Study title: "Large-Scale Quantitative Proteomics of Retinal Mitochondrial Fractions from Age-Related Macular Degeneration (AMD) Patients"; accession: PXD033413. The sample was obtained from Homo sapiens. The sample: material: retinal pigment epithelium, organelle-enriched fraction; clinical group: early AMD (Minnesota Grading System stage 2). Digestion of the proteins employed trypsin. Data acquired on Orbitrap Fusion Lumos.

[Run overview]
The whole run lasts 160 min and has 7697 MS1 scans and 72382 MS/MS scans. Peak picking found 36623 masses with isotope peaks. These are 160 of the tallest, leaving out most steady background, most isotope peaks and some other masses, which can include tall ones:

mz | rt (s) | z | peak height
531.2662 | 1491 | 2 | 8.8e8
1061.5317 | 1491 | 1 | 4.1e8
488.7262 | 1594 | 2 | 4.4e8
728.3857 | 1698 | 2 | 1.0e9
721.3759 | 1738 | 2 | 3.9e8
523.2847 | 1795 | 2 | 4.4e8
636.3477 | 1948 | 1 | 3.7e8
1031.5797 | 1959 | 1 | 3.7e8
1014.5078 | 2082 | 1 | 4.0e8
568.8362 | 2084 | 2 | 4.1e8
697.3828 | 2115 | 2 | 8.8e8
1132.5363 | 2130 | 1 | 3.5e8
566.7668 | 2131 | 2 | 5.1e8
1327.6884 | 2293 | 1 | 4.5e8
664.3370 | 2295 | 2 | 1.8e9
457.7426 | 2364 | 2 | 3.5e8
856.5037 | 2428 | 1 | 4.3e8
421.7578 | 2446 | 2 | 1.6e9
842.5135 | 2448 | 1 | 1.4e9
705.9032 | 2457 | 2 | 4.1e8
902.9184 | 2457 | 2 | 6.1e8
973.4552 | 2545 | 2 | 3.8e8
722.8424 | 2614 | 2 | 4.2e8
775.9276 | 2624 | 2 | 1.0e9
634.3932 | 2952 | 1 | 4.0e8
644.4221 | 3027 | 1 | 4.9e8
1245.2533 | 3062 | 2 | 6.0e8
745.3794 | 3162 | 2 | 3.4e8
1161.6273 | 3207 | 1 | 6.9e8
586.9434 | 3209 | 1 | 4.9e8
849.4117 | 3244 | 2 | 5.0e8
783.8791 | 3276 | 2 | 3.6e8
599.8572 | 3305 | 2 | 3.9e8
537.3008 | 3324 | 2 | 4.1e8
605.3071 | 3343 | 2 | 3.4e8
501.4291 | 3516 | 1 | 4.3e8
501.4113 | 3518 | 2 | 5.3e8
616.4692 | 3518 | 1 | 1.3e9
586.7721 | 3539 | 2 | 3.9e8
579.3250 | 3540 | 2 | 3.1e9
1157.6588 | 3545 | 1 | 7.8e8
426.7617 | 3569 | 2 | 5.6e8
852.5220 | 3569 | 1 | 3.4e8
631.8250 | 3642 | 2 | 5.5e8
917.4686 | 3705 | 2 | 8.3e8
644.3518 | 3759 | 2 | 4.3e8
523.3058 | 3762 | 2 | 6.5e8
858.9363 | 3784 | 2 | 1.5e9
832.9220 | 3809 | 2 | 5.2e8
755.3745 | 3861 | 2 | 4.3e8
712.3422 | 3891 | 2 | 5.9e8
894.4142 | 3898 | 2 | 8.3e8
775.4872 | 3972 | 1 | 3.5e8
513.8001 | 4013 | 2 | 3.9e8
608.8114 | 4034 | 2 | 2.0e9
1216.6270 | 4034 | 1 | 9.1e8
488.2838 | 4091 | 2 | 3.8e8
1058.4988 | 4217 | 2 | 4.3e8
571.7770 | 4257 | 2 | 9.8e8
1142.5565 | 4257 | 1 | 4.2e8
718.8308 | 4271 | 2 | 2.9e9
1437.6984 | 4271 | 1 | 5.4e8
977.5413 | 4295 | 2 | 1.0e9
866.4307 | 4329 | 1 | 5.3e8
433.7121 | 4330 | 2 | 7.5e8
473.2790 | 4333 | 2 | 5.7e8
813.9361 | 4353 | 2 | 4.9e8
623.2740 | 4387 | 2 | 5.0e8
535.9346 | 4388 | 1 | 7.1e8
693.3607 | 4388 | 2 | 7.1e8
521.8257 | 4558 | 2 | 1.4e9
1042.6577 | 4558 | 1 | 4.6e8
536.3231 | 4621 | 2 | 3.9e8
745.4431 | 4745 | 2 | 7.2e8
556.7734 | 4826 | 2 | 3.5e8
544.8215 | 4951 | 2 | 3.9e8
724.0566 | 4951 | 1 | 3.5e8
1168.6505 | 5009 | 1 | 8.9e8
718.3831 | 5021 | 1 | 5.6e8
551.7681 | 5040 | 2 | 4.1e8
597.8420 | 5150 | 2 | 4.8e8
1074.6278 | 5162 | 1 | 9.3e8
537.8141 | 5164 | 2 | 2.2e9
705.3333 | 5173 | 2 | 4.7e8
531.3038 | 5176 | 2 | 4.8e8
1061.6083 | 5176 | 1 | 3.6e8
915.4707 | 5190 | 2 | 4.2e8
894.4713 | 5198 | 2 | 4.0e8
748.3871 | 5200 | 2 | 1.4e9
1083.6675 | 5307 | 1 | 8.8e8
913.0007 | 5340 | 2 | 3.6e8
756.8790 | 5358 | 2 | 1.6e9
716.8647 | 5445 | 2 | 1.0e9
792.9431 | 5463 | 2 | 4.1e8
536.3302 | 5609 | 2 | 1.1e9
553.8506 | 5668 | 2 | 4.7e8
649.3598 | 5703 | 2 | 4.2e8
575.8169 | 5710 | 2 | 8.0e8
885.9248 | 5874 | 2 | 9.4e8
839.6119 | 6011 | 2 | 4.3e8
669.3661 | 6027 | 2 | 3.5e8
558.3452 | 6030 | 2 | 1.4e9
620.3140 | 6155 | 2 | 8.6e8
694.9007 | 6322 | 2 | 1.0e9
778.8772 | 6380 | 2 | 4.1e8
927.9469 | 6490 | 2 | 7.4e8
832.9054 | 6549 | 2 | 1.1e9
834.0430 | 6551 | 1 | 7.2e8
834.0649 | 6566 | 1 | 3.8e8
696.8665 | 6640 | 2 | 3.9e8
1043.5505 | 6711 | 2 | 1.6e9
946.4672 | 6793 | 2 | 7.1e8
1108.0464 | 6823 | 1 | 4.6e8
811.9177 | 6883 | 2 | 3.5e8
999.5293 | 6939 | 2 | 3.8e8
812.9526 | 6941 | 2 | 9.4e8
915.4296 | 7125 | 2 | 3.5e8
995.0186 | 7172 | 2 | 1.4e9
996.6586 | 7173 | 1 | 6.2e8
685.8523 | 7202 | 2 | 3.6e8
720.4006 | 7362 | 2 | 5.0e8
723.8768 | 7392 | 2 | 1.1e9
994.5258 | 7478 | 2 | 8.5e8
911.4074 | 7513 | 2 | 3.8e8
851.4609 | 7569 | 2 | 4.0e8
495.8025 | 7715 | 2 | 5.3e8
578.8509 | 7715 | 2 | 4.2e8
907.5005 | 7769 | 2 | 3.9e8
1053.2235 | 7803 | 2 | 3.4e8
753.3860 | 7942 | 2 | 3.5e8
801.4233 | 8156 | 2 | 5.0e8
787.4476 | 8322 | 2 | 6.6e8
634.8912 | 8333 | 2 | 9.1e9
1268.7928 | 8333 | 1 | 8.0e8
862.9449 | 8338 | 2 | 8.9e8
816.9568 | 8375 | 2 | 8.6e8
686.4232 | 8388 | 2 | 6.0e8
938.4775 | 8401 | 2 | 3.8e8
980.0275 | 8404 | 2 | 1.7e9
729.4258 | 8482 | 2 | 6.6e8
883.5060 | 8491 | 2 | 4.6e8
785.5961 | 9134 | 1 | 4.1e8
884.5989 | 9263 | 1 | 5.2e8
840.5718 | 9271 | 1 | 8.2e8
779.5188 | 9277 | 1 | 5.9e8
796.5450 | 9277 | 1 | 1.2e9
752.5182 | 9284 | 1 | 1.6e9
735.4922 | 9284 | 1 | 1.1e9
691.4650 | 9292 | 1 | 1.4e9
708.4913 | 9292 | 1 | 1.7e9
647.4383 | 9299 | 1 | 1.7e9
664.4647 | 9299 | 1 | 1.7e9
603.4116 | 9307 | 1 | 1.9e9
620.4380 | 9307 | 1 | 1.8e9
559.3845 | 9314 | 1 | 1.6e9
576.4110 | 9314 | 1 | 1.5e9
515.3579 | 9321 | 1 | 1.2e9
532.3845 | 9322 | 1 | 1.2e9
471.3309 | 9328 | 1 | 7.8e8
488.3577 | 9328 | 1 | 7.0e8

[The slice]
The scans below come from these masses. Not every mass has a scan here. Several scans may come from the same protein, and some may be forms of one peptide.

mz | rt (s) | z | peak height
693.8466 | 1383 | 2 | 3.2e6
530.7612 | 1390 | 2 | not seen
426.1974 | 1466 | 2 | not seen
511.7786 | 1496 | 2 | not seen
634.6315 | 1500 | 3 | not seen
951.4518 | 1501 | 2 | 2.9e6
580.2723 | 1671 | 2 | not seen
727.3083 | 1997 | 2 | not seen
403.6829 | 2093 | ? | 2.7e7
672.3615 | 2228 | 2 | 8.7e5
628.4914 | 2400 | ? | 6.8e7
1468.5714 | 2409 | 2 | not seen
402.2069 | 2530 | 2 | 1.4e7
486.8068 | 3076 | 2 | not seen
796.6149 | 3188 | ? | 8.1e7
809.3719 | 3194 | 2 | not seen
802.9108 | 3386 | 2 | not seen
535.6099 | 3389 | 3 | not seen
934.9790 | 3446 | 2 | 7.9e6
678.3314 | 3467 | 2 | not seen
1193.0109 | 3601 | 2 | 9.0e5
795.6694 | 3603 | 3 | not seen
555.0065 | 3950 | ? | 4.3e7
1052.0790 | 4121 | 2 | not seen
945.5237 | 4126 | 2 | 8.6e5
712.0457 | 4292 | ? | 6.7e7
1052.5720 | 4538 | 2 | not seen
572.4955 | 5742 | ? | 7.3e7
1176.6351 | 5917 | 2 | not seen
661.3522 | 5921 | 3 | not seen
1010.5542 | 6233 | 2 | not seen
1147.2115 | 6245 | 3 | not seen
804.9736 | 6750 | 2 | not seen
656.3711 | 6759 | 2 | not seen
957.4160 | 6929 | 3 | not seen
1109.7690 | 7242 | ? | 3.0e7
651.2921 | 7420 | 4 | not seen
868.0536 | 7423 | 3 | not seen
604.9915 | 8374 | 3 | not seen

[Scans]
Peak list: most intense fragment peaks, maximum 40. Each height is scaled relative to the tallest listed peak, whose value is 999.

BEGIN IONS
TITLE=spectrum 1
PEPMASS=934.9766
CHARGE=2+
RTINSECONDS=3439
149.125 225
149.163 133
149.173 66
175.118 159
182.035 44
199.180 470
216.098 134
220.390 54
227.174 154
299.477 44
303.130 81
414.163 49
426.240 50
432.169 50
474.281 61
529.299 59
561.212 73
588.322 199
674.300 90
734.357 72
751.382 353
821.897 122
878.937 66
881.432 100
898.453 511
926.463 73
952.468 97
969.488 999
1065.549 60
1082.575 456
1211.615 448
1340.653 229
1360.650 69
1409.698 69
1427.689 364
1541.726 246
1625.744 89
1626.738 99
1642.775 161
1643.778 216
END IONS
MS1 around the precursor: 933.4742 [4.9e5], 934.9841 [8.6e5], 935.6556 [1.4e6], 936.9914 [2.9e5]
ID: LITNSEEIAFYNGNKR (confidence 99%)
From: ATP-binding cassette sub-family D member 3 (ABCD3, P28288)
Interpreted peaks: 175.118 (y1) | 199.180 (a2) | 216.098 (TN internal) | 227.174 (b2) | 303.130 (TNS internal) | 432.169 (TNSE internal) | 474.281 (y4) | 529.299 (b5) | 588.322 (y5) | 734.357 (y6-NH3) | 751.382 (y6) | 821.897 (y14 2+) | 881.432 (y7-NH3) | 898.453 (y7) | 926.463 (prec-NH3 2+) | 952.468 (y8-NH3) | 969.488 (y8) | 1065.549 (y9-NH3) | 1082.575 (y9) | 1211.615 (y10) | 1340.653 (y11) | 1409.698 (y12-H2O) | 1427.689 (y12) | 1541.726 (y13) | 1625.744 (y14-NH3) | 1626.738 (y14-NH3 isotope) | 1642.775 (y14) | 1643.778 (y14 isotope)

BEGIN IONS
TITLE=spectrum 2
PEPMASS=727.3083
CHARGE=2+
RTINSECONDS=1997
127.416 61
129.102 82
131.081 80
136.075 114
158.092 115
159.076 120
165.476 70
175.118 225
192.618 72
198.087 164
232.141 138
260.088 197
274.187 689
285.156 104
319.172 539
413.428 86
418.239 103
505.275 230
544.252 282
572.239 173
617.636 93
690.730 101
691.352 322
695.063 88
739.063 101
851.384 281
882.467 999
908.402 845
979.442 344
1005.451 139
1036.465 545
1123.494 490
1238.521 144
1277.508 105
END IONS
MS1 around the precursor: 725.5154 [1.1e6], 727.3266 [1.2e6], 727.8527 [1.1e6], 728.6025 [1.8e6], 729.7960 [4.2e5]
ID: ASGDSGAGC[Carbamidomethyl]WSVSGR (confidence 99%)
From: Tripeptidyl-peptidase 1 (TPP1, O14773)
Interpreted peaks: 131.081 (a2) | 158.092 (y1-NH3) | 159.076 (b2) | 175.118 (y1) | 198.087 (b3-H2O) | 232.141 (y2) | 260.088 (SGD internal) | 319.172 (y3) | 418.239 (y4) | 505.275 (y5) | 691.352 (y6) | 851.384 (y7) | 908.402 (y8) | 979.442 (y9) | 1036.465 (y10) | 1123.494 (y11) | 1238.521 (y12)

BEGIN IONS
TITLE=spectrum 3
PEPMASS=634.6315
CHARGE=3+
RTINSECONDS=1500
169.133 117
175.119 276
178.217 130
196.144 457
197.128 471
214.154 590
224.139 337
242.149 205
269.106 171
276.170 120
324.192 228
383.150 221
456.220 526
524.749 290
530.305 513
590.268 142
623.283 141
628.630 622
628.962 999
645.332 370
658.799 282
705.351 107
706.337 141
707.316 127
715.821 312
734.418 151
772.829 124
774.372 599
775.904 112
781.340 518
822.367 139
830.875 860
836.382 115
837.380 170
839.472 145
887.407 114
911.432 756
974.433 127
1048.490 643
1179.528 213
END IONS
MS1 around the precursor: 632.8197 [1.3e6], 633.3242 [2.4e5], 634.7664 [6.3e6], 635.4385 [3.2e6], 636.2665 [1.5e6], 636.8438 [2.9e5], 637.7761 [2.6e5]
ID: QLVMNHMHHEDQQVR (confidence 99%)
From: V-type proton ATPase subunit H (ATP6V1H, Q9UI12)
Interpreted peaks: 175.119 (y1) | 214.154 (a2) | 224.139 (b2-H2O) | 242.149 (b2) | 269.106 (HM internal) | 324.192 (b3-NH3) | 383.150 (MNH internal) | 456.220 (y7 2+) | 524.749 (y8 2+) | 530.305 (y4) | 590.268 (y9 2+) | 628.630 (prec-H2O 3+) | 628.962 (prec-NH3 3+) | 645.332 (y5) | 658.799 (y10 2+) | 705.351 (b6-H2O) | 706.337 (b6-NH3) | 715.821 (y11 2+) | 772.829 (y12-NH3 2+) | 774.372 (y6) | 781.340 (y12 2+) | 822.367 (y13-NH3 2+) | 830.875 (y13 2+) | 836.382 (b7-H2O) | 837.380 (b7-NH3) | 911.432 (y7) | 974.433 (b8-NH3) | 1048.490 (y8) | 1179.528 (y9)

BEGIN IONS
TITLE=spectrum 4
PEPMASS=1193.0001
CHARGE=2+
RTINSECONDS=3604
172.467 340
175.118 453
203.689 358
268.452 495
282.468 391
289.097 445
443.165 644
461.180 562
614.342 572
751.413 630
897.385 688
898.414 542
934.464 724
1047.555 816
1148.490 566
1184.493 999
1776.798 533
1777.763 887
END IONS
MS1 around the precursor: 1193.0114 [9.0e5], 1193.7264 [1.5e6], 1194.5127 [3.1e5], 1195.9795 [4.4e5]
ID: C[Carbamidomethyl]QTAMPQYGC[Carbamidomethyl]VWC[Carbamidomethyl]EGERPR (confidence 90%)
From: Plexin-B1 (PLXNB1, O43157)
Interpreted peaks: 175.118 (y1) | 289.097 (b2) | 443.165 (b4-H2O) | 461.180 (b4) | 614.342 (y5) | 897.385 (y14 2+) | 1184.493 (prec-NH3 2+)

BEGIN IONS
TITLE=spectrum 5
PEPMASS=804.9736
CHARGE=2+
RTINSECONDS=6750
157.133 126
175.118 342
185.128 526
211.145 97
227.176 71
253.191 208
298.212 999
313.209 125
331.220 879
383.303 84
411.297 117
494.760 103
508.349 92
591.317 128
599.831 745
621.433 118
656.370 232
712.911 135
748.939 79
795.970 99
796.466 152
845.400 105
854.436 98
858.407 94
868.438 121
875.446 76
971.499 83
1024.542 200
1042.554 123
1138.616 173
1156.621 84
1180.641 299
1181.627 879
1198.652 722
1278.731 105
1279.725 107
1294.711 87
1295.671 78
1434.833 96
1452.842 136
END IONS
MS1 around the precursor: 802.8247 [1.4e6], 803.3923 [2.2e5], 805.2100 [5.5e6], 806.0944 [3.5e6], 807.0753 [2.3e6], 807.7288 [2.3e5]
ID: IALLPLLQAETDRR (confidence 99%)
From: NADH dehydrogenase [ubiquinone] 1 alpha subcomplex subunit 13 (NDUFA13, Q9P0J0)
Interpreted peaks: 157.133 (a2) | 175.118 (y1) | 185.128 (b2) | 211.145 (LP internal) | 227.176 (LL internal) | 298.212 (b3) | 313.209 (y2-H2O) | 331.220 (y2) | 383.303 (a4) | 411.297 (b4) | 494.760 (y8 2+) | 508.349 (b5) | 591.317 (y10-NH3 2+) | 599.831 (y10 2+) | 621.433 (b6) | 656.370 (y11 2+) | 712.911 (y12 2+) | 795.970 (prec-H2O 2+) | 796.466 (prec-NH3 2+) | 858.407 (y7-NH3) | 971.499 (y8-NH3) | 1180.641 (y10-H2O) | 1181.627 (y10-NH3) | 1198.652 (y10) | 1278.731 (b12) | 1279.725 (b12 isotope) | 1294.711 (y11-NH3) | 1434.833 (b13)

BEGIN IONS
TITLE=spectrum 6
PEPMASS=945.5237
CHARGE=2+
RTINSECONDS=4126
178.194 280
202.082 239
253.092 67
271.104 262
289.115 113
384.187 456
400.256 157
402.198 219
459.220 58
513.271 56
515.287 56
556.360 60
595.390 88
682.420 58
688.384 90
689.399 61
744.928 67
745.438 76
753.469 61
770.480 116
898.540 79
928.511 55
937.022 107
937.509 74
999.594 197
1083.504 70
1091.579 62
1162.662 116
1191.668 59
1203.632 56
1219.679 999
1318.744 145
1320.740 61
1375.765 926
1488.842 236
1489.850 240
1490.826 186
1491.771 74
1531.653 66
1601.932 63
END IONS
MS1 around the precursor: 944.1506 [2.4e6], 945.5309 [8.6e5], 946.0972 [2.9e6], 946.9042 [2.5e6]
ID: NSSLIGVGYTQTLRPGVK (confidence 99%)
From: Non-selective voltage-gated ion channel VDAC2 (VDAC2, P45880)
Interpreted peaks: 202.082 (b2) | 271.104 (b3-H2O) | 289.115 (b3) | 384.187 (b4-H2O) | 400.256 (y4) | 402.198 (b4) | 515.287 (b5) | 556.360 (y5) | 688.384 (y13 2+) | 744.928 (y14 2+) | 753.469 (y7-NH3) | 770.480 (y7) | 898.540 (y8) | 937.022 (prec-NH3 2+) | 999.594 (y9) | 1162.662 (y10) | 1219.679 (y11) | 1318.744 (y12) | 1375.765 (y13) | 1488.842 (y14) | 1489.850 (y14 isotope) | 1490.826 (b14) | 1601.932 (y15)

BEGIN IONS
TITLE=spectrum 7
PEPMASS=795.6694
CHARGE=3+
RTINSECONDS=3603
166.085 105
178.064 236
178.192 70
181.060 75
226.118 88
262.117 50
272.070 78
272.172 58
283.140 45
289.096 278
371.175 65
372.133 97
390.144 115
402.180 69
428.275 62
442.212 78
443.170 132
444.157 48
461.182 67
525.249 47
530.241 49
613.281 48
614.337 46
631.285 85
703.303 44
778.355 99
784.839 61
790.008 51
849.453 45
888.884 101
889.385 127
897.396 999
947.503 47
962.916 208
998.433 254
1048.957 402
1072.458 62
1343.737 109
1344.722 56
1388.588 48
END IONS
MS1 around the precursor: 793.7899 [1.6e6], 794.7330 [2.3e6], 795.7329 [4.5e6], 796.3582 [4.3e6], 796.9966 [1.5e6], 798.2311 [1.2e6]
Same neutral mass as scan 4, at another charge and at about the same time. Recurring here: that scan's b2, b4, y5 and y14 2+.
ID: C[Carbamidomethyl]QTAMPQYGC[Carbamidomethyl]VWC[Carbamidomethyl]EGERPR (confidence 99%)
From: Plexin-B1 (PLXNB1, O43157)
Interpreted peaks: 226.118 (PQ internal) | 272.070 (b2-NH3) | 272.172 (y2) | 289.096 (b2) | 372.133 (b3-H2O) | 390.144 (b3) | 428.275 (y3) | 443.170 (b4-H2O) | 444.157 (b4-NH3) | 461.182 (b4) | 614.337 (y5) | 703.303 (y11 2+) | 784.839 (y12 2+) | 888.884 (y14-NH3 2+) | 889.385 (y14-NH3 2+ isotope) | 897.396 (y14 2+) | 962.916 (y15 2+) | 998.433 (y16 2+) | 1048.957 (y17 2+) | 1072.458 (y8-NH3) | 1388.588 (y11-NH3)

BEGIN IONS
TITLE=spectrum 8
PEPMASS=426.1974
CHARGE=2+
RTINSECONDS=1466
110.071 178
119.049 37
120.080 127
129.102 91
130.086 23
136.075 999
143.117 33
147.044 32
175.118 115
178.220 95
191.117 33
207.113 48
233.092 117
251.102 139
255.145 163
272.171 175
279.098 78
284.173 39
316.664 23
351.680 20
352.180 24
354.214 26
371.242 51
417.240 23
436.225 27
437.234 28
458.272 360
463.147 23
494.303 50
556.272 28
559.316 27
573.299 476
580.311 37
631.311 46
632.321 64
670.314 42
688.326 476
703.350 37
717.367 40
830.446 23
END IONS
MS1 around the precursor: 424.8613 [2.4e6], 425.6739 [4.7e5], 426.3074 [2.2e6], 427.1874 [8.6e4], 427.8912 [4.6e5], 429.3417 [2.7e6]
ID: YDDSVPR (confidence 99%)
From: Integrin alpha-6 (ITGA6, P23229)
Interpreted peaks: 136.075 (imm Y) | 175.118 (y1) | 251.102 (a2) | 255.145 (y2-NH3) | 272.171 (y2) | 279.098 (b2) | 354.214 (y3-NH3) | 371.242 (y3) | 458.272 (y4) | 463.147 (b4-H2O) | 556.272 (y5-NH3) | 573.299 (y5) | 670.314 (y6-H2O) | 688.326 (y6)

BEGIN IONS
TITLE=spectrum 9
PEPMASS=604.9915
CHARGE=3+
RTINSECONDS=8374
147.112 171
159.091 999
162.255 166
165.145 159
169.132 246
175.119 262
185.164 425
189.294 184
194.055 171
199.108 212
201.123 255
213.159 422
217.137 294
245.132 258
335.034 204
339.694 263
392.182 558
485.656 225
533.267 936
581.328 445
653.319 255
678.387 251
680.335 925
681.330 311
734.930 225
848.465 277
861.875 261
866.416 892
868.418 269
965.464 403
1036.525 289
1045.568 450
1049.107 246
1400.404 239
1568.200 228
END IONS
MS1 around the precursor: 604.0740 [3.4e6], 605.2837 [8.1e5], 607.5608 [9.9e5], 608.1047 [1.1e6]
ID: PTPATLPVAVWFGATER (confidence 99%)
From: Plexin-B1 (PLXNB1, O43157)
Interpreted peaks: 159.091 (imm W) | 175.119 (y1) | 199.108 (b2) | 533.267 (y5) | 581.328 (b6) | 678.387 (b7) | 680.335 (y6) | 866.416 (y7) | 1036.525 (y9)

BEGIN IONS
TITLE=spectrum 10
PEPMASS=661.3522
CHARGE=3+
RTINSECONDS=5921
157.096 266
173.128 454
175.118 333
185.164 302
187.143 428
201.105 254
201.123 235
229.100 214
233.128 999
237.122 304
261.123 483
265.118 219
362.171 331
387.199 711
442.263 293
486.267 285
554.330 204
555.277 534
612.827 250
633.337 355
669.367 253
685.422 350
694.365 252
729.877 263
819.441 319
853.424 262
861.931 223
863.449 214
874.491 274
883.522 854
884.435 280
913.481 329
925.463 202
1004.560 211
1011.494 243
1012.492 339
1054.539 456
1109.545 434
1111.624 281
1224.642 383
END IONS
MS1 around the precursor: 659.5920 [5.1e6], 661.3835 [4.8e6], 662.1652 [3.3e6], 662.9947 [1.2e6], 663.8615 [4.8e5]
ID: GVTSSNVGYLAHAIHQVTK (confidence 60%)
From: Aspartate aminotransferase, mitochondrial (GOT2, P00505), if the peptide is right
Interpreted peaks: 157.096 (b2) | 669.367 (y12 2+) | 819.441 (y15 2+) | 913.481 (y17 2+) | 1004.560 (y9)

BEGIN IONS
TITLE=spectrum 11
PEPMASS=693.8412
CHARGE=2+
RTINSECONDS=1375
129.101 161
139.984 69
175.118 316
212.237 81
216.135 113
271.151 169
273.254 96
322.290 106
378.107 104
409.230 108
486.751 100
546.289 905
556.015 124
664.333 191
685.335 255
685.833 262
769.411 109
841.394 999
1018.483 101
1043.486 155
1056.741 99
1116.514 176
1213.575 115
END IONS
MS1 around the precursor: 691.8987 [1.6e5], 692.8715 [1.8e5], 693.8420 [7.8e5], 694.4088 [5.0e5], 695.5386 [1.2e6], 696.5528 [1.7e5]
ID: GGRPGGFPDHPHR (confidence 90%)
From: Pirin (PIR, O00625)
Interpreted peaks: 175.118 (y1) | 271.151 (b3) | 409.230 (y3) | 546.289 (y4) | 841.394 (b9)

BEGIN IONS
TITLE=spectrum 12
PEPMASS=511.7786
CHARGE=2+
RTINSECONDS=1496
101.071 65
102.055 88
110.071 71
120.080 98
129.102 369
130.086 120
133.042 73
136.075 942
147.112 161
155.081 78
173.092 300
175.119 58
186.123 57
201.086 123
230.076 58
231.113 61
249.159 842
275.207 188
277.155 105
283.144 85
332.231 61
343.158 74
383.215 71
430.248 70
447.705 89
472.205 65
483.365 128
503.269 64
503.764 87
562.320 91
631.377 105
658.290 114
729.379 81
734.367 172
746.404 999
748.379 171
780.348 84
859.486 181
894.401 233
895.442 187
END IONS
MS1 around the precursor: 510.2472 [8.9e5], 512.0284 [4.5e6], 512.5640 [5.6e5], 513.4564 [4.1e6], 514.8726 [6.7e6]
ID: YIDNLEKK (confidence 99%)
From: Integrin alpha-6 (ITGA6, P23229)
Interpreted peaks: 102.055 (imm E) | 129.102 (y1-H2O) | 130.086 (y1-NH3) | 136.075 (imm Y) | 147.112 (y1) | 230.076 (DN internal) | 249.159 (a2) | 275.207 (y2) | 277.155 (b2) | 430.248 (y7 2+) | 472.205 (DNLE internal) | 503.269 (prec-NH3 2+) | 631.377 (y5) | 729.379 (y6-NH3) | 746.404 (y6) | 859.486 (y7)

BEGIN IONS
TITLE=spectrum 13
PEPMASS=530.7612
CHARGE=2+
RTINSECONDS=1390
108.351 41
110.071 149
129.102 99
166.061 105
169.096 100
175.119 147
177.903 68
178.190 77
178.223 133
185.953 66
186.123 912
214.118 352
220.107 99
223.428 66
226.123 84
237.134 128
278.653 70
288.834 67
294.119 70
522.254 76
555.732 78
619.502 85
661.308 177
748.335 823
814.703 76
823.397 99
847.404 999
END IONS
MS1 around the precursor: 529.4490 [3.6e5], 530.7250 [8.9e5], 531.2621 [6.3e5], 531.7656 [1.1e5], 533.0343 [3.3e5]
ID: NVVSGEHYR (confidence 99%)
From: Membralin (TMEM259, Q4ZIN3)
Interpreted peaks: 110.071 (imm H) | 175.119 (y1) | 186.123 (a2) | 214.118 (b2) | 661.308 (y5) | 748.335 (y6) | 847.404 (y7)

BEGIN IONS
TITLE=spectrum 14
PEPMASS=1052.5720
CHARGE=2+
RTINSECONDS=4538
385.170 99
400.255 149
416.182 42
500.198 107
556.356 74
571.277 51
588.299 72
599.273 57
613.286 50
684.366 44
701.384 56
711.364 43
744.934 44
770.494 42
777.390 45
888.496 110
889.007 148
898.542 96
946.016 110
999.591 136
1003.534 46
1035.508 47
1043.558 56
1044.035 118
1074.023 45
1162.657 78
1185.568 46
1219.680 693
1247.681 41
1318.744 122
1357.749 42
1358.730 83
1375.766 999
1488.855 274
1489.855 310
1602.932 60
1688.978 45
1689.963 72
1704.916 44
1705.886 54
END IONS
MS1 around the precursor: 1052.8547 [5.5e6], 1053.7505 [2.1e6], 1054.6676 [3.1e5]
Compared with scan 6, the neutral mass is about 214.10 Da heavier. The peaks in common include that scan's y8, y9, y10, y11, y12, y13, y14 and y14 2+. Moved by the same mass: that scan's b2 to 416.182 (b4 here), b14 to 1704.916 (b16 here).
ID: VNN[Deamidated]SSLIGVGYTQTLRPGVK (confidence 85%) or VN[Deamidated]NSSLIGVGYTQTLRPGVK (confidence 5%)
These differ only in where the modification sits.
From: Non-selective voltage-gated ion channel VDAC2 (VDAC2, P45880)
Interpreted peaks for the leading candidate: 400.255 (y4) | 416.182 (b4) | 556.356 (y5) | 599.273 (b6-NH3) | 711.364 (b7-H2O) | 744.934 (y14 2+) | 770.494 (y7) | 888.496 (y17 2+) | 898.542 (y8) | 946.016 (y18 2+) | 999.591 (y9) | 1043.558 (prec-H2O 2+) | 1162.657 (y10) | 1219.680 (y11) | 1318.744 (y12) | 1357.749 (y13-H2O) | 1358.730 (y13-NH3) | 1375.766 (y13) | 1488.855 (y14) | 1489.855 (y14 isotope) | 1688.978 (y16) | 1704.916 (b16)

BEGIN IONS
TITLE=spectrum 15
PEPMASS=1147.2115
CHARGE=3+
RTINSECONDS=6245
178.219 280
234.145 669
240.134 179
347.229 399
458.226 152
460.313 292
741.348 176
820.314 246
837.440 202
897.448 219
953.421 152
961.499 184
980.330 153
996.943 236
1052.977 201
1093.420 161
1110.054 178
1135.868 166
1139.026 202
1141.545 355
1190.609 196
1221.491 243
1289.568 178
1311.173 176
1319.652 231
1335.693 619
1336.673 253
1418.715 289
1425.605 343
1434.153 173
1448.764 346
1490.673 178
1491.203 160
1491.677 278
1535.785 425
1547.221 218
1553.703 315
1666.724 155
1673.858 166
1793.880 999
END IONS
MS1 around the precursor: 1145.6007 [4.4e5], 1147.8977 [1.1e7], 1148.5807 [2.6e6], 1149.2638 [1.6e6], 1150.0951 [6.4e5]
ID: KEAESC[Carbamidomethyl]DC[Carbamidomethyl]LQGFQLTHSLGGGTGSGMGTLLISK (confidence 60%) or KEAESC[Carbamidomethyl]DC[Carbamidomethyl]LQGFQLTHSLGGGTGSGMGTLLLSK (confidence 30%)
The sequence fits with Ile and with Leu.
From: Tubulin beta-4B chain (TUBB4B, P68371) (or a close relative)
Interpreted peaks for the leading candidate: 234.145 (y2) | 240.134 (b2-H2O) | 347.229 (y3) | 458.226 (b4) | 460.313 (y4) | 820.314 (b7) | 980.330 (b8) | 1052.977 (b18 2+) | 1093.420 (b9) | 1141.545 (prec-NH3 3+) | 1221.491 (b10) | 1289.568 (b25 2+) | 1335.693 (y15) | 1448.764 (y16) | 1490.673 (b29 2+) | 1535.785 (y17) | 1547.221 (b30 2+) | 1666.724 (b14)
Probable second peptide in the scan: STVLTPMFVETQASQGTLQTR, charge 2, m/z 1148.08; its peaks: 961.499 (y9) | 1190.609 (y11) | 1319.652 (y12) | 1418.715 (y13) | 1793.880 (y16)

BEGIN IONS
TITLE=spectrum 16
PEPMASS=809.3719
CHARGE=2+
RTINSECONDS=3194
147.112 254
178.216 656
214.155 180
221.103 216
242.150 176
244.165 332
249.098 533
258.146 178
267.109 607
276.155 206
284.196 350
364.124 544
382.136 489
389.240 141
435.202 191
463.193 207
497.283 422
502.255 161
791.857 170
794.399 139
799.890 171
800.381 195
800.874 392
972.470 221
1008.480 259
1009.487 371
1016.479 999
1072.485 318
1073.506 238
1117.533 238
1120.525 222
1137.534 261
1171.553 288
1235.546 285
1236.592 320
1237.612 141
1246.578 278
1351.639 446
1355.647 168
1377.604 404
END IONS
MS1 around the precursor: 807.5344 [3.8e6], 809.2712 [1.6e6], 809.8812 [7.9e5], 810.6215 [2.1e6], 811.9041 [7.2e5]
ID: EHDVQNTFEELEK (confidence 99%)
From: 3-oxoacyl-[acyl-carrier-protein] reductase (CBR4, Q8N4T8)
Interpreted peaks: 147.112 (y1) | 249.098 (b2-H2O) | 258.146 (y2-H2O) | 267.109 (b2) | 276.155 (y2) | 364.124 (b3-H2O) | 382.136 (b3) | 389.240 (y3) | 463.193 (b4-H2O) | 794.399 (y6) | 1009.487 (y8) | 1120.525 (y9-NH3) | 1137.534 (y9) | 1351.639 (y11)

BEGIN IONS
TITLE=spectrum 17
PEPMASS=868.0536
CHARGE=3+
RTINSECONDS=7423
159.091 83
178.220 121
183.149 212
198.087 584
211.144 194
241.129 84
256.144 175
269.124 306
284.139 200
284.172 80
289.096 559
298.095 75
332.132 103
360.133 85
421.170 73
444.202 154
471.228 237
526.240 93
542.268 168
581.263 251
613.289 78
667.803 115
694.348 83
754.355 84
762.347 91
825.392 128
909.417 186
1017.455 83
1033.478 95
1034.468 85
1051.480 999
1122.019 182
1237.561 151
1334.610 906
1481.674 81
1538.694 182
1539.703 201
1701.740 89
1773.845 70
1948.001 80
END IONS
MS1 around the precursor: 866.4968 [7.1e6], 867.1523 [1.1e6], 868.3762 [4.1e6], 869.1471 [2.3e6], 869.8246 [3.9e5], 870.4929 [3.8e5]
ID: AGC[Carbamidomethyl]APLMEAYGFPWPEMLHC[Carbamidomethyl]HK (confidence 99%)
From: Secreted frizzled-related protein 5 (SFRP5, Q5T4F7)
Interpreted peaks: 159.091 (imm W) | 183.149 (PL-CO internal) | 211.144 (PL internal) | 256.144 (PW-CO internal) | 284.139 (PW internal) | 284.172 (y2) | 289.096 (b3) | 298.095 (HC[Carbamidomethyl] internal) | 360.133 (b4) | 421.170 (EAYG internal) | 444.202 (y3) | 471.228 (PLME internal) | 526.240 (y8 2+) | 542.268 (PLMEA internal) | 581.263 (y4) | 667.803 (y10 2+) | 694.348 (y5) | 754.355 (PWPEML internal) | 825.392 (y6) | 1033.478 (y8-H2O) | 1034.468 (y8-NH3) | 1051.480 (y8) | 1122.019 (y18 2+) | 1237.561 (y9) | 1334.610 (y10) | 1481.674 (y11) | 1538.694 (y12) | 1539.703 (y12 isotope) | 1701.740 (y13)

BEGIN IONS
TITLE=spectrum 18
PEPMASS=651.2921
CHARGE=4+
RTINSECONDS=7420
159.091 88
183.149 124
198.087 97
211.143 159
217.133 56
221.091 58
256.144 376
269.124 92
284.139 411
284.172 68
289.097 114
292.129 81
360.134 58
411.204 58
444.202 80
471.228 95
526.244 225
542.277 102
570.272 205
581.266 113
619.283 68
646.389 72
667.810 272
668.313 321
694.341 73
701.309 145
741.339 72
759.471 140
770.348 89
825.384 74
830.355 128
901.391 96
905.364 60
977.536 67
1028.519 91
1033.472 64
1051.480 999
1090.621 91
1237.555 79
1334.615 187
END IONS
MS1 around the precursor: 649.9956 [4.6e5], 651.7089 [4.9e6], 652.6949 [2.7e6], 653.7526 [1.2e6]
Same neutral mass as scan 17, in a different charge state and at about the same time. The peaks in common include scan 17's y4, y5, y6, y8, y8 2+, y9, y10 and y10 2+.
ID: AGC[Carbamidomethyl]APLMEAYGFPWPEMLHC[Carbamidomethyl]HK (confidence 99%)
From: Secreted frizzled-related protein 5 (SFRP5, Q5T4F7)
Interpreted peaks: 159.091 (imm W) | 183.149 (PL-CO internal) | 211.143 (PL internal) | 221.091 (YG internal) | 256.144 (PW-CO internal) | 284.139 (PW internal) | 284.172 (y2) | 289.097 (b3) | 292.129 (AYG internal) | 360.134 (b4) | 444.202 (y3) | 471.228 (PLME internal) | 526.244 (y8 2+) | 542.277 (a6) | 570.272 (b6) | 581.266 (y4) | 619.283 (y9 2+) | 667.810 (y10 2+) | 668.313 (y10 2+ isotope) | 694.341 (y5) | 701.309 (b7) | 741.339 (y11 2+) | 825.384 (y6) | 830.355 (b8) | 901.391 (b9) | 1033.472 (y8-H2O) | 1051.480 (y8) | 1237.555 (y9) | 1334.615 (y10)

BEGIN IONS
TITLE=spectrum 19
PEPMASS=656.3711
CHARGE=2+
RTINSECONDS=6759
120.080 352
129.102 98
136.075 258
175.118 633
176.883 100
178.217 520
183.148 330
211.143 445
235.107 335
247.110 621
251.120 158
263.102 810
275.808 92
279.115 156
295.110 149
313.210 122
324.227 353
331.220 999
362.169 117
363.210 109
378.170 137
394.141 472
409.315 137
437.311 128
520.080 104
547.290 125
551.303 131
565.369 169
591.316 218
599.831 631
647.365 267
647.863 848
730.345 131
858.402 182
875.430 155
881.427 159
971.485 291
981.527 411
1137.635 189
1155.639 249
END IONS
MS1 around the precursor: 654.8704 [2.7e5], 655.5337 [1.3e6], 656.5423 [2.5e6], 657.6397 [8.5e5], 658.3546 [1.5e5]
Against scan 5, the neutral mass is about 297.21 Da lighter. Recurring here: scan 5's y1, y2 and y10 2+. Moved by the same mass: that scan's b5 to 211.143 (b2 here), b6 to 324.227 (b3 here), b12 to 981.527 (b9 here), b13 to 1137.635 (b10 here).
ID: LPLLQAETDRR (confidence 99%)
From: NADH dehydrogenase [ubiquinone] 1 alpha subcomplex subunit 13 (NDUFA13, Q9P0J0)
Interpreted peaks: 175.118 (y1) | 183.148 (a2) | 211.143 (b2) | 313.210 (y2-H2O) | 324.227 (b3) | 331.220 (y2) | 409.315 (a4) | 437.311 (b4) | 547.290 (y4) | 551.303 (y9 2+) | 565.369 (b5) | 591.316 (y10-NH3 2+) | 599.831 (y10 2+) | 647.365 (prec-H2O 2+) | 647.863 (prec-NH3 2+) | 730.345 (y6-NH3) | 858.402 (y7-NH3) | 875.430 (y7) | 971.485 (y8-NH3) | 981.527 (b9) | 1137.635 (b10)

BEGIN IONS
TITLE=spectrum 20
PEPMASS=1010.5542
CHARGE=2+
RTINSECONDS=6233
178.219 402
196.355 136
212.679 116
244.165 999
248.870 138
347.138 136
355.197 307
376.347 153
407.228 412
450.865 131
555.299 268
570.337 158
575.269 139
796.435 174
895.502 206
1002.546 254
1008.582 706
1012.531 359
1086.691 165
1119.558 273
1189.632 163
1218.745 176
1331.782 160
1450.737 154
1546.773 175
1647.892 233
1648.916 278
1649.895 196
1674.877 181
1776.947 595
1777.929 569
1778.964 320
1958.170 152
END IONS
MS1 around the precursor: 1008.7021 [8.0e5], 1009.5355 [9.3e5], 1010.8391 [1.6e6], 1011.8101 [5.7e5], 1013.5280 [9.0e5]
ID: RVNSLPEVLPILNSDEPK (confidence 99%)
From: Integrin alpha-6 (ITGA6, P23229)
Interpreted peaks: 244.165 (y2) | 355.197 (y3-H2O) | 570.337 (b5) | 575.269 (y5) | 796.435 (b7) | 895.502 (b8) | 1008.582 (b9) | 1012.531 (y9) | 1218.745 (b11) | 1331.782 (b12) | 1647.892 (b15) | 1776.947 (b16)

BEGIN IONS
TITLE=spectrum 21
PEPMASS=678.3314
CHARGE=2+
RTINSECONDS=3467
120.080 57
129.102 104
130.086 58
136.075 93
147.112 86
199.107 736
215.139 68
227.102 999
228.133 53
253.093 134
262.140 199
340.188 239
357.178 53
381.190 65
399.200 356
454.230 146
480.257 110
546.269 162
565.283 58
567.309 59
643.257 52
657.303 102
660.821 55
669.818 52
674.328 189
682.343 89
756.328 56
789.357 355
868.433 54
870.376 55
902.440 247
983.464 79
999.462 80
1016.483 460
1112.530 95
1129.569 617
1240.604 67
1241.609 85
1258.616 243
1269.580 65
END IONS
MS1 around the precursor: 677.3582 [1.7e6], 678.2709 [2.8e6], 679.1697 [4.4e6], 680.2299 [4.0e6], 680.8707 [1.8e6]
ID: PELNLDQFHDK (confidence 99%)
From: Calnexin (CANX, P27824)
Interpreted peaks: 120.080 (imm F) | 129.102 (y1-H2O) | 130.086 (y1-NH3) | 147.112 (y1) | 199.107 (a2) | 227.102 (b2) | 228.133 (LN internal) | 253.093 (HD internal) | 262.140 (y2) | 340.188 (b3) | 357.178 (ELN internal) | 381.190 (y3-H2O) | 399.200 (y3) | 454.230 (b4) | 546.269 (y4) | 565.283 (y9 2+) | 657.303 (y5-NH3) | 669.818 (prec-NH3 2+) | 674.328 (y5) | 682.343 (b6) | 789.357 (y6) | 902.440 (y7) | 999.462 (y8-NH3) | 1016.483 (y8) | 1129.569 (y9) | 1240.604 (y10-H2O) | 1241.609 (y10-H2O isotope) | 1258.616 (y10)

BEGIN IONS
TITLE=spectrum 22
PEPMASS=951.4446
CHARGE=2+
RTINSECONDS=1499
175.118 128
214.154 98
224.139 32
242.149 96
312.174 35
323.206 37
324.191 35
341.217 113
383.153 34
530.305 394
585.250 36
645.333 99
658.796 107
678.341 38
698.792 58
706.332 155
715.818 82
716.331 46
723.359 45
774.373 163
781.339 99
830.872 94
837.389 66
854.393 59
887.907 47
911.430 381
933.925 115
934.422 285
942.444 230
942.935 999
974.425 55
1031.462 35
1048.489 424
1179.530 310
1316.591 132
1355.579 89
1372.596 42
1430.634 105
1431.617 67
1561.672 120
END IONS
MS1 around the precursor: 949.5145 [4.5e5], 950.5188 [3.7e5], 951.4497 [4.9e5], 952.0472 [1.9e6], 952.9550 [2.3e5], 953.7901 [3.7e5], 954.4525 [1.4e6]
The same neutral mass as scan 3, in a different charge state and at about the same time. The peaks in common include that scan's y6, y7, y8, y9, y10 2+, y11 2+, y12 2+ and y13 2+.
ID: QLVMNHMHHEDQQVR (confidence 99%)
From: V-type proton ATPase subunit H (ATP6V1H, Q9UI12)
Interpreted peaks: 175.118 (y1) | 214.154 (a2) | 224.139 (b2-H2O) | 242.149 (b2) | 323.206 (b3-H2O) | 324.191 (b3-NH3) | 341.217 (b3) | 530.305 (y4) | 645.333 (y5) | 658.796 (y10 2+) | 706.332 (b6-NH3) | 715.818 (y11 2+) | 723.359 (b6) | 774.373 (y6) | 781.339 (y12 2+) | 830.872 (y13 2+) | 854.393 (b7) | 911.430 (y7) | 942.444 (prec-H2O 2+) | 942.935 (prec-NH3 2+) | 974.425 (b8-NH3) | 1031.462 (y8-NH3) | 1048.489 (y8) | 1179.530 (y9) | 1316.591 (y10) | 1372.596 (b11) | 1430.634 (y11) | 1561.672 (y12)

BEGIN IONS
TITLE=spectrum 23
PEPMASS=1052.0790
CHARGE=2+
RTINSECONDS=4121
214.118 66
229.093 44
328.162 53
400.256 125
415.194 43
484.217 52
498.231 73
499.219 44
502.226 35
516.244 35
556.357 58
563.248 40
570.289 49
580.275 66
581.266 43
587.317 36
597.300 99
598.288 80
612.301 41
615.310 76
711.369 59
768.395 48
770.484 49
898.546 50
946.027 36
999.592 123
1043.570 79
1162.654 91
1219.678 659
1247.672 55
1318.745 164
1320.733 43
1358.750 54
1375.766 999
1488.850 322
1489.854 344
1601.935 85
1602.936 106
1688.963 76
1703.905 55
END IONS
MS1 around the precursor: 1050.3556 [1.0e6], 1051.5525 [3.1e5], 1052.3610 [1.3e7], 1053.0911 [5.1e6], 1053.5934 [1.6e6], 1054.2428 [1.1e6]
Against scan 14, the neutral mass is about 0.99 Da lighter. Recurring here: that scan's y8, y9, y10, y11, y12, y13, y14 and y16. Moved by the same mass: that scan's b4 to 415.194, b16 to 1703.905.
ID: VNNSSLIGVGYTQTLRPGVK (confidence 99%)
From: Non-selective voltage-gated ion channel VDAC2 (VDAC2, P45880)
Interpreted peaks: 214.118 (b2) | 229.093 (NN internal) | 328.162 (b3) | 400.256 (y4) | 415.194 (b4) | 484.217 (b5-H2O) | 502.226 (b5) | 556.357 (y5) | 587.317 (a6) | 597.300 (b6-H2O) | 598.288 (b6-NH3) | 615.310 (b6) | 711.369 (b7-NH3) | 768.395 (b8-NH3) | 770.484 (y7) | 898.546 (y8) | 999.592 (y9) | 1043.570 (prec-NH3 2+) | 1162.654 (y10) | 1219.678 (y11) | 1318.745 (y12) | 1358.750 (y13-NH3) | 1375.766 (y13) | 1488.850 (y14) | 1489.854 (y14 isotope) | 1601.935 (y15) | 1602.936 (y15 isotope) | 1688.963 (y16) | 1703.905 (b16)

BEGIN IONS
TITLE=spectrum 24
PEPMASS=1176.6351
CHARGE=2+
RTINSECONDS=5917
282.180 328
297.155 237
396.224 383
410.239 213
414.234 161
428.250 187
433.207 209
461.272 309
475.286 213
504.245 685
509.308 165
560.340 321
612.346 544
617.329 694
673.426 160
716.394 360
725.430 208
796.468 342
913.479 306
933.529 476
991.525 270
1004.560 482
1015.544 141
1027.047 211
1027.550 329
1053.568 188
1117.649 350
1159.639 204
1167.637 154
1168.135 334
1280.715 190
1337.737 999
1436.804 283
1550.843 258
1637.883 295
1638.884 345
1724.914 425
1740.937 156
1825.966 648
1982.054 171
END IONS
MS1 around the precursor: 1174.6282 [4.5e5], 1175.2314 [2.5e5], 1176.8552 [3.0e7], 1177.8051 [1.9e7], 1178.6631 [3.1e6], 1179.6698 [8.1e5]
ID: ISVAGVTSSNVGYLAHAIHQVTK (confidence 99%)
From: Aspartate aminotransferase, mitochondrial (GOT2, P00505)
Interpreted peaks: 282.180 (b3-H2O) | 410.239 (b5-H2O) | 428.250 (b5) | 475.286 (y4) | 509.308 (b6-H2O) | 612.346 (y5) | 725.430 (y6) | 796.468 (y7) | 913.479 (y17 2+) | 933.529 (y8) | 991.525 (y19 2+) | 1004.560 (y9) | 1015.544 (b11) | 1027.047 (y20 2+) | 1027.550 (y20 2+ isotope) | 1117.649 (y10) | 1167.637 (prec-H2O 2+) | 1168.135 (prec-NH3 2+) | 1280.715 (y11) | 1337.737 (y12) | 1436.804 (y13) | 1550.843 (y14) | 1637.883 (y15) | 1638.884 (y15 isotope) | 1724.914 (y16) | 1740.937 (b18) | 1825.966 (y17) | 1982.054 (y19)

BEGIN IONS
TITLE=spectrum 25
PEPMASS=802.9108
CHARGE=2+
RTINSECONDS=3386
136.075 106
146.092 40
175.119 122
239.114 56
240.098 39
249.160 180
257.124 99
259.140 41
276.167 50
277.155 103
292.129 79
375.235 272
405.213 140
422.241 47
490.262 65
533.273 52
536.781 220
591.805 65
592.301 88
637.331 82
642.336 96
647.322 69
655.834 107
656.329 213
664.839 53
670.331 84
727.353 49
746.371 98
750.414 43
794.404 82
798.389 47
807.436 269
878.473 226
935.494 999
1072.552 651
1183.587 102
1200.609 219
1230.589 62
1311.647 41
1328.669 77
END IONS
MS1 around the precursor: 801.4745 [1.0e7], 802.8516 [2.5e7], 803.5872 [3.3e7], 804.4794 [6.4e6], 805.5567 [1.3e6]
ID: LYQQHGAGLFDVTR (confidence 99%)
From: Tripeptidyl-peptidase 1 (TPP1, O14773)
Interpreted peaks: 136.075 (imm Y) | 175.119 (y1) | 249.160 (a2) | 257.124 (QQ internal) | 276.167 (y2) | 277.155 (b2) | 292.129 (YQ internal) | 375.235 (y3) | 405.213 (b3) | 490.262 (y4) | 533.273 (b4) | 536.781 (y10 2+) | 591.805 (y11-H2O 2+) | 592.301 (y11-NH3 2+) | 637.331 (y5) | 642.336 (a5) | 655.834 (y12-H2O 2+) | 656.329 (b12-H2O 2+) | 664.839 (y12 2+) | 670.331 (b5) | 727.353 (b6) | 746.371 (y13 2+) | 750.414 (y6) | 794.404 (prec-NH3 2+) | 798.389 (b7) | 807.436 (y7) | 878.473 (y8) | 935.494 (y9) | 1072.552 (y10) | 1183.587 (y11-NH3) | 1200.609 (y11) | 1230.589 (b11) | 1311.647 (b12-H2O) | 1328.669 (y12)

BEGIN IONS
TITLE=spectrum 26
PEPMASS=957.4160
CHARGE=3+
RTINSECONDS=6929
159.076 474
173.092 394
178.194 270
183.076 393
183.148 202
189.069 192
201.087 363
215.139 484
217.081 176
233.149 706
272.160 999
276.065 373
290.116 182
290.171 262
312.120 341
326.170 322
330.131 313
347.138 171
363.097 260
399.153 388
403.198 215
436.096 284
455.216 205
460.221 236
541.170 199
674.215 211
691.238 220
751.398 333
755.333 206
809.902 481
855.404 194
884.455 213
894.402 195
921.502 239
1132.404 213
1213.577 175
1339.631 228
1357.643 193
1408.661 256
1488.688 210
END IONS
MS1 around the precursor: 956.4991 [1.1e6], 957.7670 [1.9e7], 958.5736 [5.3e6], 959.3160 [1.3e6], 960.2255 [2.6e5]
ID: EAESC[Carbamidomethyl]DC[Carbamidomethyl]LQGFQLTHSLGGGTGSGMGTL (confidence 60%)
From: Tubulin beta-4B chain (TUBB4B, P68371) (or a close relative), if the peptide is right
Interpreted peaks: 159.076 (GT internal) | 173.092 (a2) | 183.076 (b2-H2O) | 189.069 (GM internal) | 201.087 (b2) | 215.139 (y2-H2O) | 217.081 (ES internal) | 233.149 (y2) | 272.160 (y3-H2O) | 276.065 (C[Carbamidomethyl]D internal) | 290.116 (MGT internal) | 290.171 (y3) | 312.120 (b3-H2O) | 330.131 (b3) | 347.138 (GMGT internal) | 363.097 (SC[Carbamidomethyl]D internal) | 399.153 (b4-H2O) | 403.198 (y4-H2O) | 436.096 (C[Carbamidomethyl]DC[Carbamidomethyl] internal) | 460.221 (y5-H2O) | 674.215 (b6-H2O) | 894.402 (y11) | 1132.404 (b10-H2O)

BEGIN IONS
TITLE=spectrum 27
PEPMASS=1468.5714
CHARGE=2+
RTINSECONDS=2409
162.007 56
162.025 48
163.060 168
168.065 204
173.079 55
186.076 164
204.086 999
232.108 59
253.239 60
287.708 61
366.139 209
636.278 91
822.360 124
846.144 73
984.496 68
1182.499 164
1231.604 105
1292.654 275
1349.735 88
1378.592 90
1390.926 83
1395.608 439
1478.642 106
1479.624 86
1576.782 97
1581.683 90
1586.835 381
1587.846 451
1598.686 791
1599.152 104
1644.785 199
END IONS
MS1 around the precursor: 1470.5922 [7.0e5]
ID: N[Glycan:HexNAc2Hex7]VSC[Carbamidomethyl]LWC[Carbamidomethyl]NTNK (confidence 90%)
From: Pituitary tumor-transforming gene 1 protein-interacting protein (PTTG1IP, P53801)
Interpreted peaks: 168.065 (ox HexNAc-2H2O) | 186.076 (ox HexNAc-H2O) | 204.086 (ox HexNAc) | 366.139 (ox HexHexNAc) | 636.278 (y5) | 822.360 (y6) | 1182.499 (y9) | 1395.608 (Y0) | 1598.686 (Y1)

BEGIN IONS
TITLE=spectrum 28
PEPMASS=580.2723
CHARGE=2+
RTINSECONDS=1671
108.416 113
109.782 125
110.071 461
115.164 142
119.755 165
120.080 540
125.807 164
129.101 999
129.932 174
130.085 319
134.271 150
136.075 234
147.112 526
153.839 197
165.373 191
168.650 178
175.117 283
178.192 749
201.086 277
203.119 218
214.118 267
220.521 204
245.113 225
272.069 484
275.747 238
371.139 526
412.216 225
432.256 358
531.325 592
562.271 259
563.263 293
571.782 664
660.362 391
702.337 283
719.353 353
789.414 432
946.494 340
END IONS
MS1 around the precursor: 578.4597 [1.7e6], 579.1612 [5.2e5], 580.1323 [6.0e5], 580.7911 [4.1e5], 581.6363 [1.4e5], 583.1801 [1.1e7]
ID: [Gln->pyro-Glu]-QC[Carbamidomethyl]VEEVEKR (confidence 99%)
From: Isoform 3 of Active breakpoint cluster region-related protein (ABR, Q12979-3) (or a close relative)
Interpreted peaks: 175.117 (y1) | 272.069 (b2) | 371.139 (b3) | 432.256 (y3) | 531.325 (y4) | 660.362 (y5) | 789.414 (y6)

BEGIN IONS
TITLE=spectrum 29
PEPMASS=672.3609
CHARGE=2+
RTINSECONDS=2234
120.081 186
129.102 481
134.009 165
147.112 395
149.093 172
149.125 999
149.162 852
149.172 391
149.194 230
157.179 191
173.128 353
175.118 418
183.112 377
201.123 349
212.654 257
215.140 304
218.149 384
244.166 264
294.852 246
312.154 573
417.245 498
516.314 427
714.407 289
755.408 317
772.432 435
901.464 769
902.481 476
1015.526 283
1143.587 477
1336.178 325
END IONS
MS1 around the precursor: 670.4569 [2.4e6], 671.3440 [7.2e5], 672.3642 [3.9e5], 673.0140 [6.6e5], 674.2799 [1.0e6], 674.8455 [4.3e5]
ID: VTELEQQVAQAK (confidence 99%)
From: SH3 domain-binding protein 5-like (SH3BP5L, Q7L8J4)
Interpreted peaks: 129.102 (y1-H2O) | 147.112 (y1) | 173.128 (a2) | 183.112 (b2-H2O) | 201.123 (b2) | 218.149 (y2) | 312.154 (b3-H2O) | 417.245 (y4) | 516.314 (y5) | 755.408 (y7-NH3) | 772.432 (y7) | 901.464 (y8) | 1143.587 (y10)

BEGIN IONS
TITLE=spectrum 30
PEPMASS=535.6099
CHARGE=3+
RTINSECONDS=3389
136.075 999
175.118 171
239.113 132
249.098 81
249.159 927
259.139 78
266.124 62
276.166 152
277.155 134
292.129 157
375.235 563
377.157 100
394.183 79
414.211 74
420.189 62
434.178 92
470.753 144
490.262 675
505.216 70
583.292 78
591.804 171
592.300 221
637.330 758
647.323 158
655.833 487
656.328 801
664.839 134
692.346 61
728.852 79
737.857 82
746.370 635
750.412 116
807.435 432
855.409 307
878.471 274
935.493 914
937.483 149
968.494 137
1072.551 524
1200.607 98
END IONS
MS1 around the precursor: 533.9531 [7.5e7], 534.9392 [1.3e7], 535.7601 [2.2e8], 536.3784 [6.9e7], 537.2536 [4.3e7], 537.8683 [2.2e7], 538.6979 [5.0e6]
The same neutral mass as scan 25, in a different charge state and at about the same time. Recurring here: scan 25's y6, y7, y8, y9, y10, y11, y12 2+ and y13 2+.
ID: LYQQHGAGLFDVTR (confidence 99%)
From: Tripeptidyl-peptidase 1 (TPP1, O14773)
Interpreted peaks: 136.075 (imm Y) | 175.118 (y1) | 249.159 (a2) | 266.124 (QH internal) | 276.166 (y2) | 277.155 (b2) | 292.129 (YQ internal) | 375.235 (y3) | 394.183 (QQH internal) | 420.189 (YQQ internal) | 490.262 (y4) | 591.804 (y11-H2O 2+) | 592.300 (y11-NH3 2+) | 637.330 (y5) | 655.833 (y12-H2O 2+) | 656.328 (b12-H2O 2+) | 664.839 (y12 2+) | 737.857 (y13-NH3 2+) | 746.370 (y13 2+) | 750.412 (y6) | 807.435 (y7) | 855.409 (b8) | 878.471 (y8) | 935.493 (y9) | 968.494 (b9) | 1072.551 (y10) | 1200.607 (y11)

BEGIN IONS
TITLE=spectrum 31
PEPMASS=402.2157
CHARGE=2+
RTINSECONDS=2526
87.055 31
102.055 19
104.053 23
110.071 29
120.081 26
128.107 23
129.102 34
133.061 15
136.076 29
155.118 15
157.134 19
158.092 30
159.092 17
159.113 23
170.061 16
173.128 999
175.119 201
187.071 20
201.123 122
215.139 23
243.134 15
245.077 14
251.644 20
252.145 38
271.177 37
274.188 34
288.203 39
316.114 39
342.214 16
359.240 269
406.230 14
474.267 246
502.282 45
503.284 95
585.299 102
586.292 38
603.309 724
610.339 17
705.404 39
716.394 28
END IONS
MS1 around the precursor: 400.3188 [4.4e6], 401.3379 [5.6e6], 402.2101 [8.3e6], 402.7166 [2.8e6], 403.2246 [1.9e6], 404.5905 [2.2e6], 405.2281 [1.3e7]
ID: SLEDALR (confidence 99%)
From: MICOS complex subunit MIC60 (IMMT, Q16891)
Interpreted peaks: 102.055 (imm E) | 158.092 (y1-NH3) | 173.128 (a2) | 175.119 (y1) | 187.071 (DA internal) | 201.123 (b2) | 215.139 (LE-CO internal) | 243.134 (LE internal) | 245.077 (ED internal) | 271.177 (y2-NH3) | 288.203 (y2) | 316.114 (EDA internal) | 342.214 (y3-NH3) | 359.240 (y3) | 474.267 (y4) | 585.299 (y5-H2O) | 603.309 (y5) | 716.394 (y6)

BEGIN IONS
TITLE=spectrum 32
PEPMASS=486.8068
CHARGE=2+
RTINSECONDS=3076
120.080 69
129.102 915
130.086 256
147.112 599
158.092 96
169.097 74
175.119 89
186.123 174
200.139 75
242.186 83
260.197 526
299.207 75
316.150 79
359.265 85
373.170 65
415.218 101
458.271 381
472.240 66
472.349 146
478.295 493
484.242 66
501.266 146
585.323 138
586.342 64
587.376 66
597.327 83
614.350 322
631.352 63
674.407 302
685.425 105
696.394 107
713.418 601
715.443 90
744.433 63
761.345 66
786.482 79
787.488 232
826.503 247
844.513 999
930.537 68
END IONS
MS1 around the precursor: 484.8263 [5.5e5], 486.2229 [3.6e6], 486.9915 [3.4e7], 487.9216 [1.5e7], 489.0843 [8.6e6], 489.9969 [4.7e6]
ID: KGISDLVLK (confidence 99%)
From: ATP-binding cassette sub-family D member 3 (ABCD3, P28288)
Interpreted peaks: 129.102 (y1-H2O) | 130.086 (y1-NH3) | 147.112 (y1) | 169.097 (b2-NH3) | 186.123 (b2) | 242.186 (y2-H2O) | 260.197 (y2) | 299.207 (b3) | 316.150 (ISD internal) | 359.265 (y3) | 373.170 (GISD internal) | 415.218 (SDLV internal) | 472.349 (y4) | 478.295 (prec-NH3 2+) | 484.242 (b5-NH3) | 501.266 (b5) | 587.376 (y5) | 597.327 (b6-NH3) | 614.350 (b6) | 674.407 (y6) | 685.425 (a7) | 696.394 (b7-NH3) | 713.418 (b7) | 787.488 (y7) | 826.503 (b8) | 844.513 (y8)

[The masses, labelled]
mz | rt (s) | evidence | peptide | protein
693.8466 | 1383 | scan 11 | GGRPGGFPDHPHR | PIR
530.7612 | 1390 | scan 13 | NVVSGEHYR | TMEM259
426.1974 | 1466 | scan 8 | YDDSVPR | ITGA6
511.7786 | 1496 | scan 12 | YIDNLEKK | ITGA6
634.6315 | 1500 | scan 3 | QLVMNHMHHEDQQVR | ATP6V1H
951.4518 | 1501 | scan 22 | QLVMNHMHHEDQQVR | ATP6V1H
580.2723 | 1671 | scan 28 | [Gln->pyro-Glu]-QC[Carbamidomethyl]VEEVEKR | ABR (or a close relative)
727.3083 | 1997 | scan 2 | ASGDSGAGC[Carbamidomethyl]WSVSGR | TPP1
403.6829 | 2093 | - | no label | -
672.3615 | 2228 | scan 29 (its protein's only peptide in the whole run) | VTELEQQVAQAK | SH3BP5L (rests on one peptide)
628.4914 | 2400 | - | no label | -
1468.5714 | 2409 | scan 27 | N[Glycan:HexNAc2Hex7]VSC[Carbamidomethyl]LWC[Carbamidomethyl]NTNK | PTTG1IP
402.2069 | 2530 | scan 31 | SLEDALR | IMMT
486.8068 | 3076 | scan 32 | KGISDLVLK | ABCD3
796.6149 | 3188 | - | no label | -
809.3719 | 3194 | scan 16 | EHDVQNTFEELEK | CBR4
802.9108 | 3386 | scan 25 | LYQQHGAGLFDVTR | TPP1
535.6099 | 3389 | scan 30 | LYQQHGAGLFDVTR | TPP1
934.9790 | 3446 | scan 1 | LITNSEEIAFYNGNKR | ABCD3
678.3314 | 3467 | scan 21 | PELNLDQFHDK | CANX
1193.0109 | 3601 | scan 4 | C[Carbamidomethyl]QTAMPQYGC[Carbamidomethyl]VWC[Carbamidomethyl]EGERPR | PLXNB1
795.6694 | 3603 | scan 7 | C[Carbamidomethyl]QTAMPQYGC[Carbamidomethyl]VWC[Carbamidomethyl]EGERPR | PLXNB1
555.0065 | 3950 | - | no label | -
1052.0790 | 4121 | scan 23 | VNNSSLIGVGYTQTLRPGVK | VDAC2
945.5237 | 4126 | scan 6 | NSSLIGVGYTQTLRPGVK | VDAC2
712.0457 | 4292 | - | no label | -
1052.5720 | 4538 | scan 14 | VNN[Deamidated]SSLIGVGYTQTLRPGVK (site uncertain) | VDAC2
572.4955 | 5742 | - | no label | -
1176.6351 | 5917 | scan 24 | ISVAGVTSSNVGYLAHAIHQVTK | GOT2
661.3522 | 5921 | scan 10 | GVTSSNVGYLAHAIHQVTK (uncertain) | GOT2, if the peptide is right
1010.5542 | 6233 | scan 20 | RVNSLPEVLPILNSDEPK | ITGA6
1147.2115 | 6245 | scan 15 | KEAESC[Carbamidomethyl]DC[Carbamidomethyl]LQGFQLTHSLGGGTGSGMGTLLISK (I or L uncertain) | TUBB4B (or a close relative)
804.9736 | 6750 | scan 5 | IALLPLLQAETDRR | NDUFA13
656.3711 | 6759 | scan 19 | LPLLQAETDRR | NDUFA13
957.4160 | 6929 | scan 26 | EAESC[Carbamidomethyl]DC[Carbamidomethyl]LQGFQLTHSLGGGTGSGMGTL (uncertain) | TUBB4B (or a close relative), if the peptide is right
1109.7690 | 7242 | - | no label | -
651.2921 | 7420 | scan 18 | AGC[Carbamidomethyl]APLMEAYGFPWPEMLHC[Carbamidomethyl]HK | SFRP5
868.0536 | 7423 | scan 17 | AGC[Carbamidomethyl]APLMEAYGFPWPEMLHC[Carbamidomethyl]HK | SFRP5
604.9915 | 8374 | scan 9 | PTPATLPVAVWFGATER | PLXNB1

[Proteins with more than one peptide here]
- Scans 1 and 32: 2 peptides of ATP-binding cassette sub-family D member 3 (ABCD3, P28288). These scans cover residues 272-287 and 535-543 of its 659 residues.
- Scans 2, 25 and 30: 2 peptides of Tripeptidyl-peptidase 1 (TPP1, O14773). These scans cover residues 357-371 and 507-520 of its 563 residues.
- Scans 4, 7 and 9: 2 peptides of Plexin-B1 (PLXNB1, O43157). These scans cover residues 1032-1050 and 1223-1239 of its 2135 residues.
- Scans 5 and 19: 2 peptides of NADH dehydrogenase [ubiquinone] 1 alpha subcomplex subunit 13 (NDUFA13, Q9P0J0). These scans cover residues 69-82 of its 144 residues.
- Scans 6, 14 and 23: 2 peptides of Non-selective voltage-gated ion channel VDAC2 (VDAC2, P45880). These scans cover residues 248-267 of its 294 residues.
- Scans 8, 12 and 20: 3 peptides of Integrin alpha-6 (ITGA6, P23229). These scans cover residues 635-652, 1086-1092 and 1110-1117 of its 1130 residues.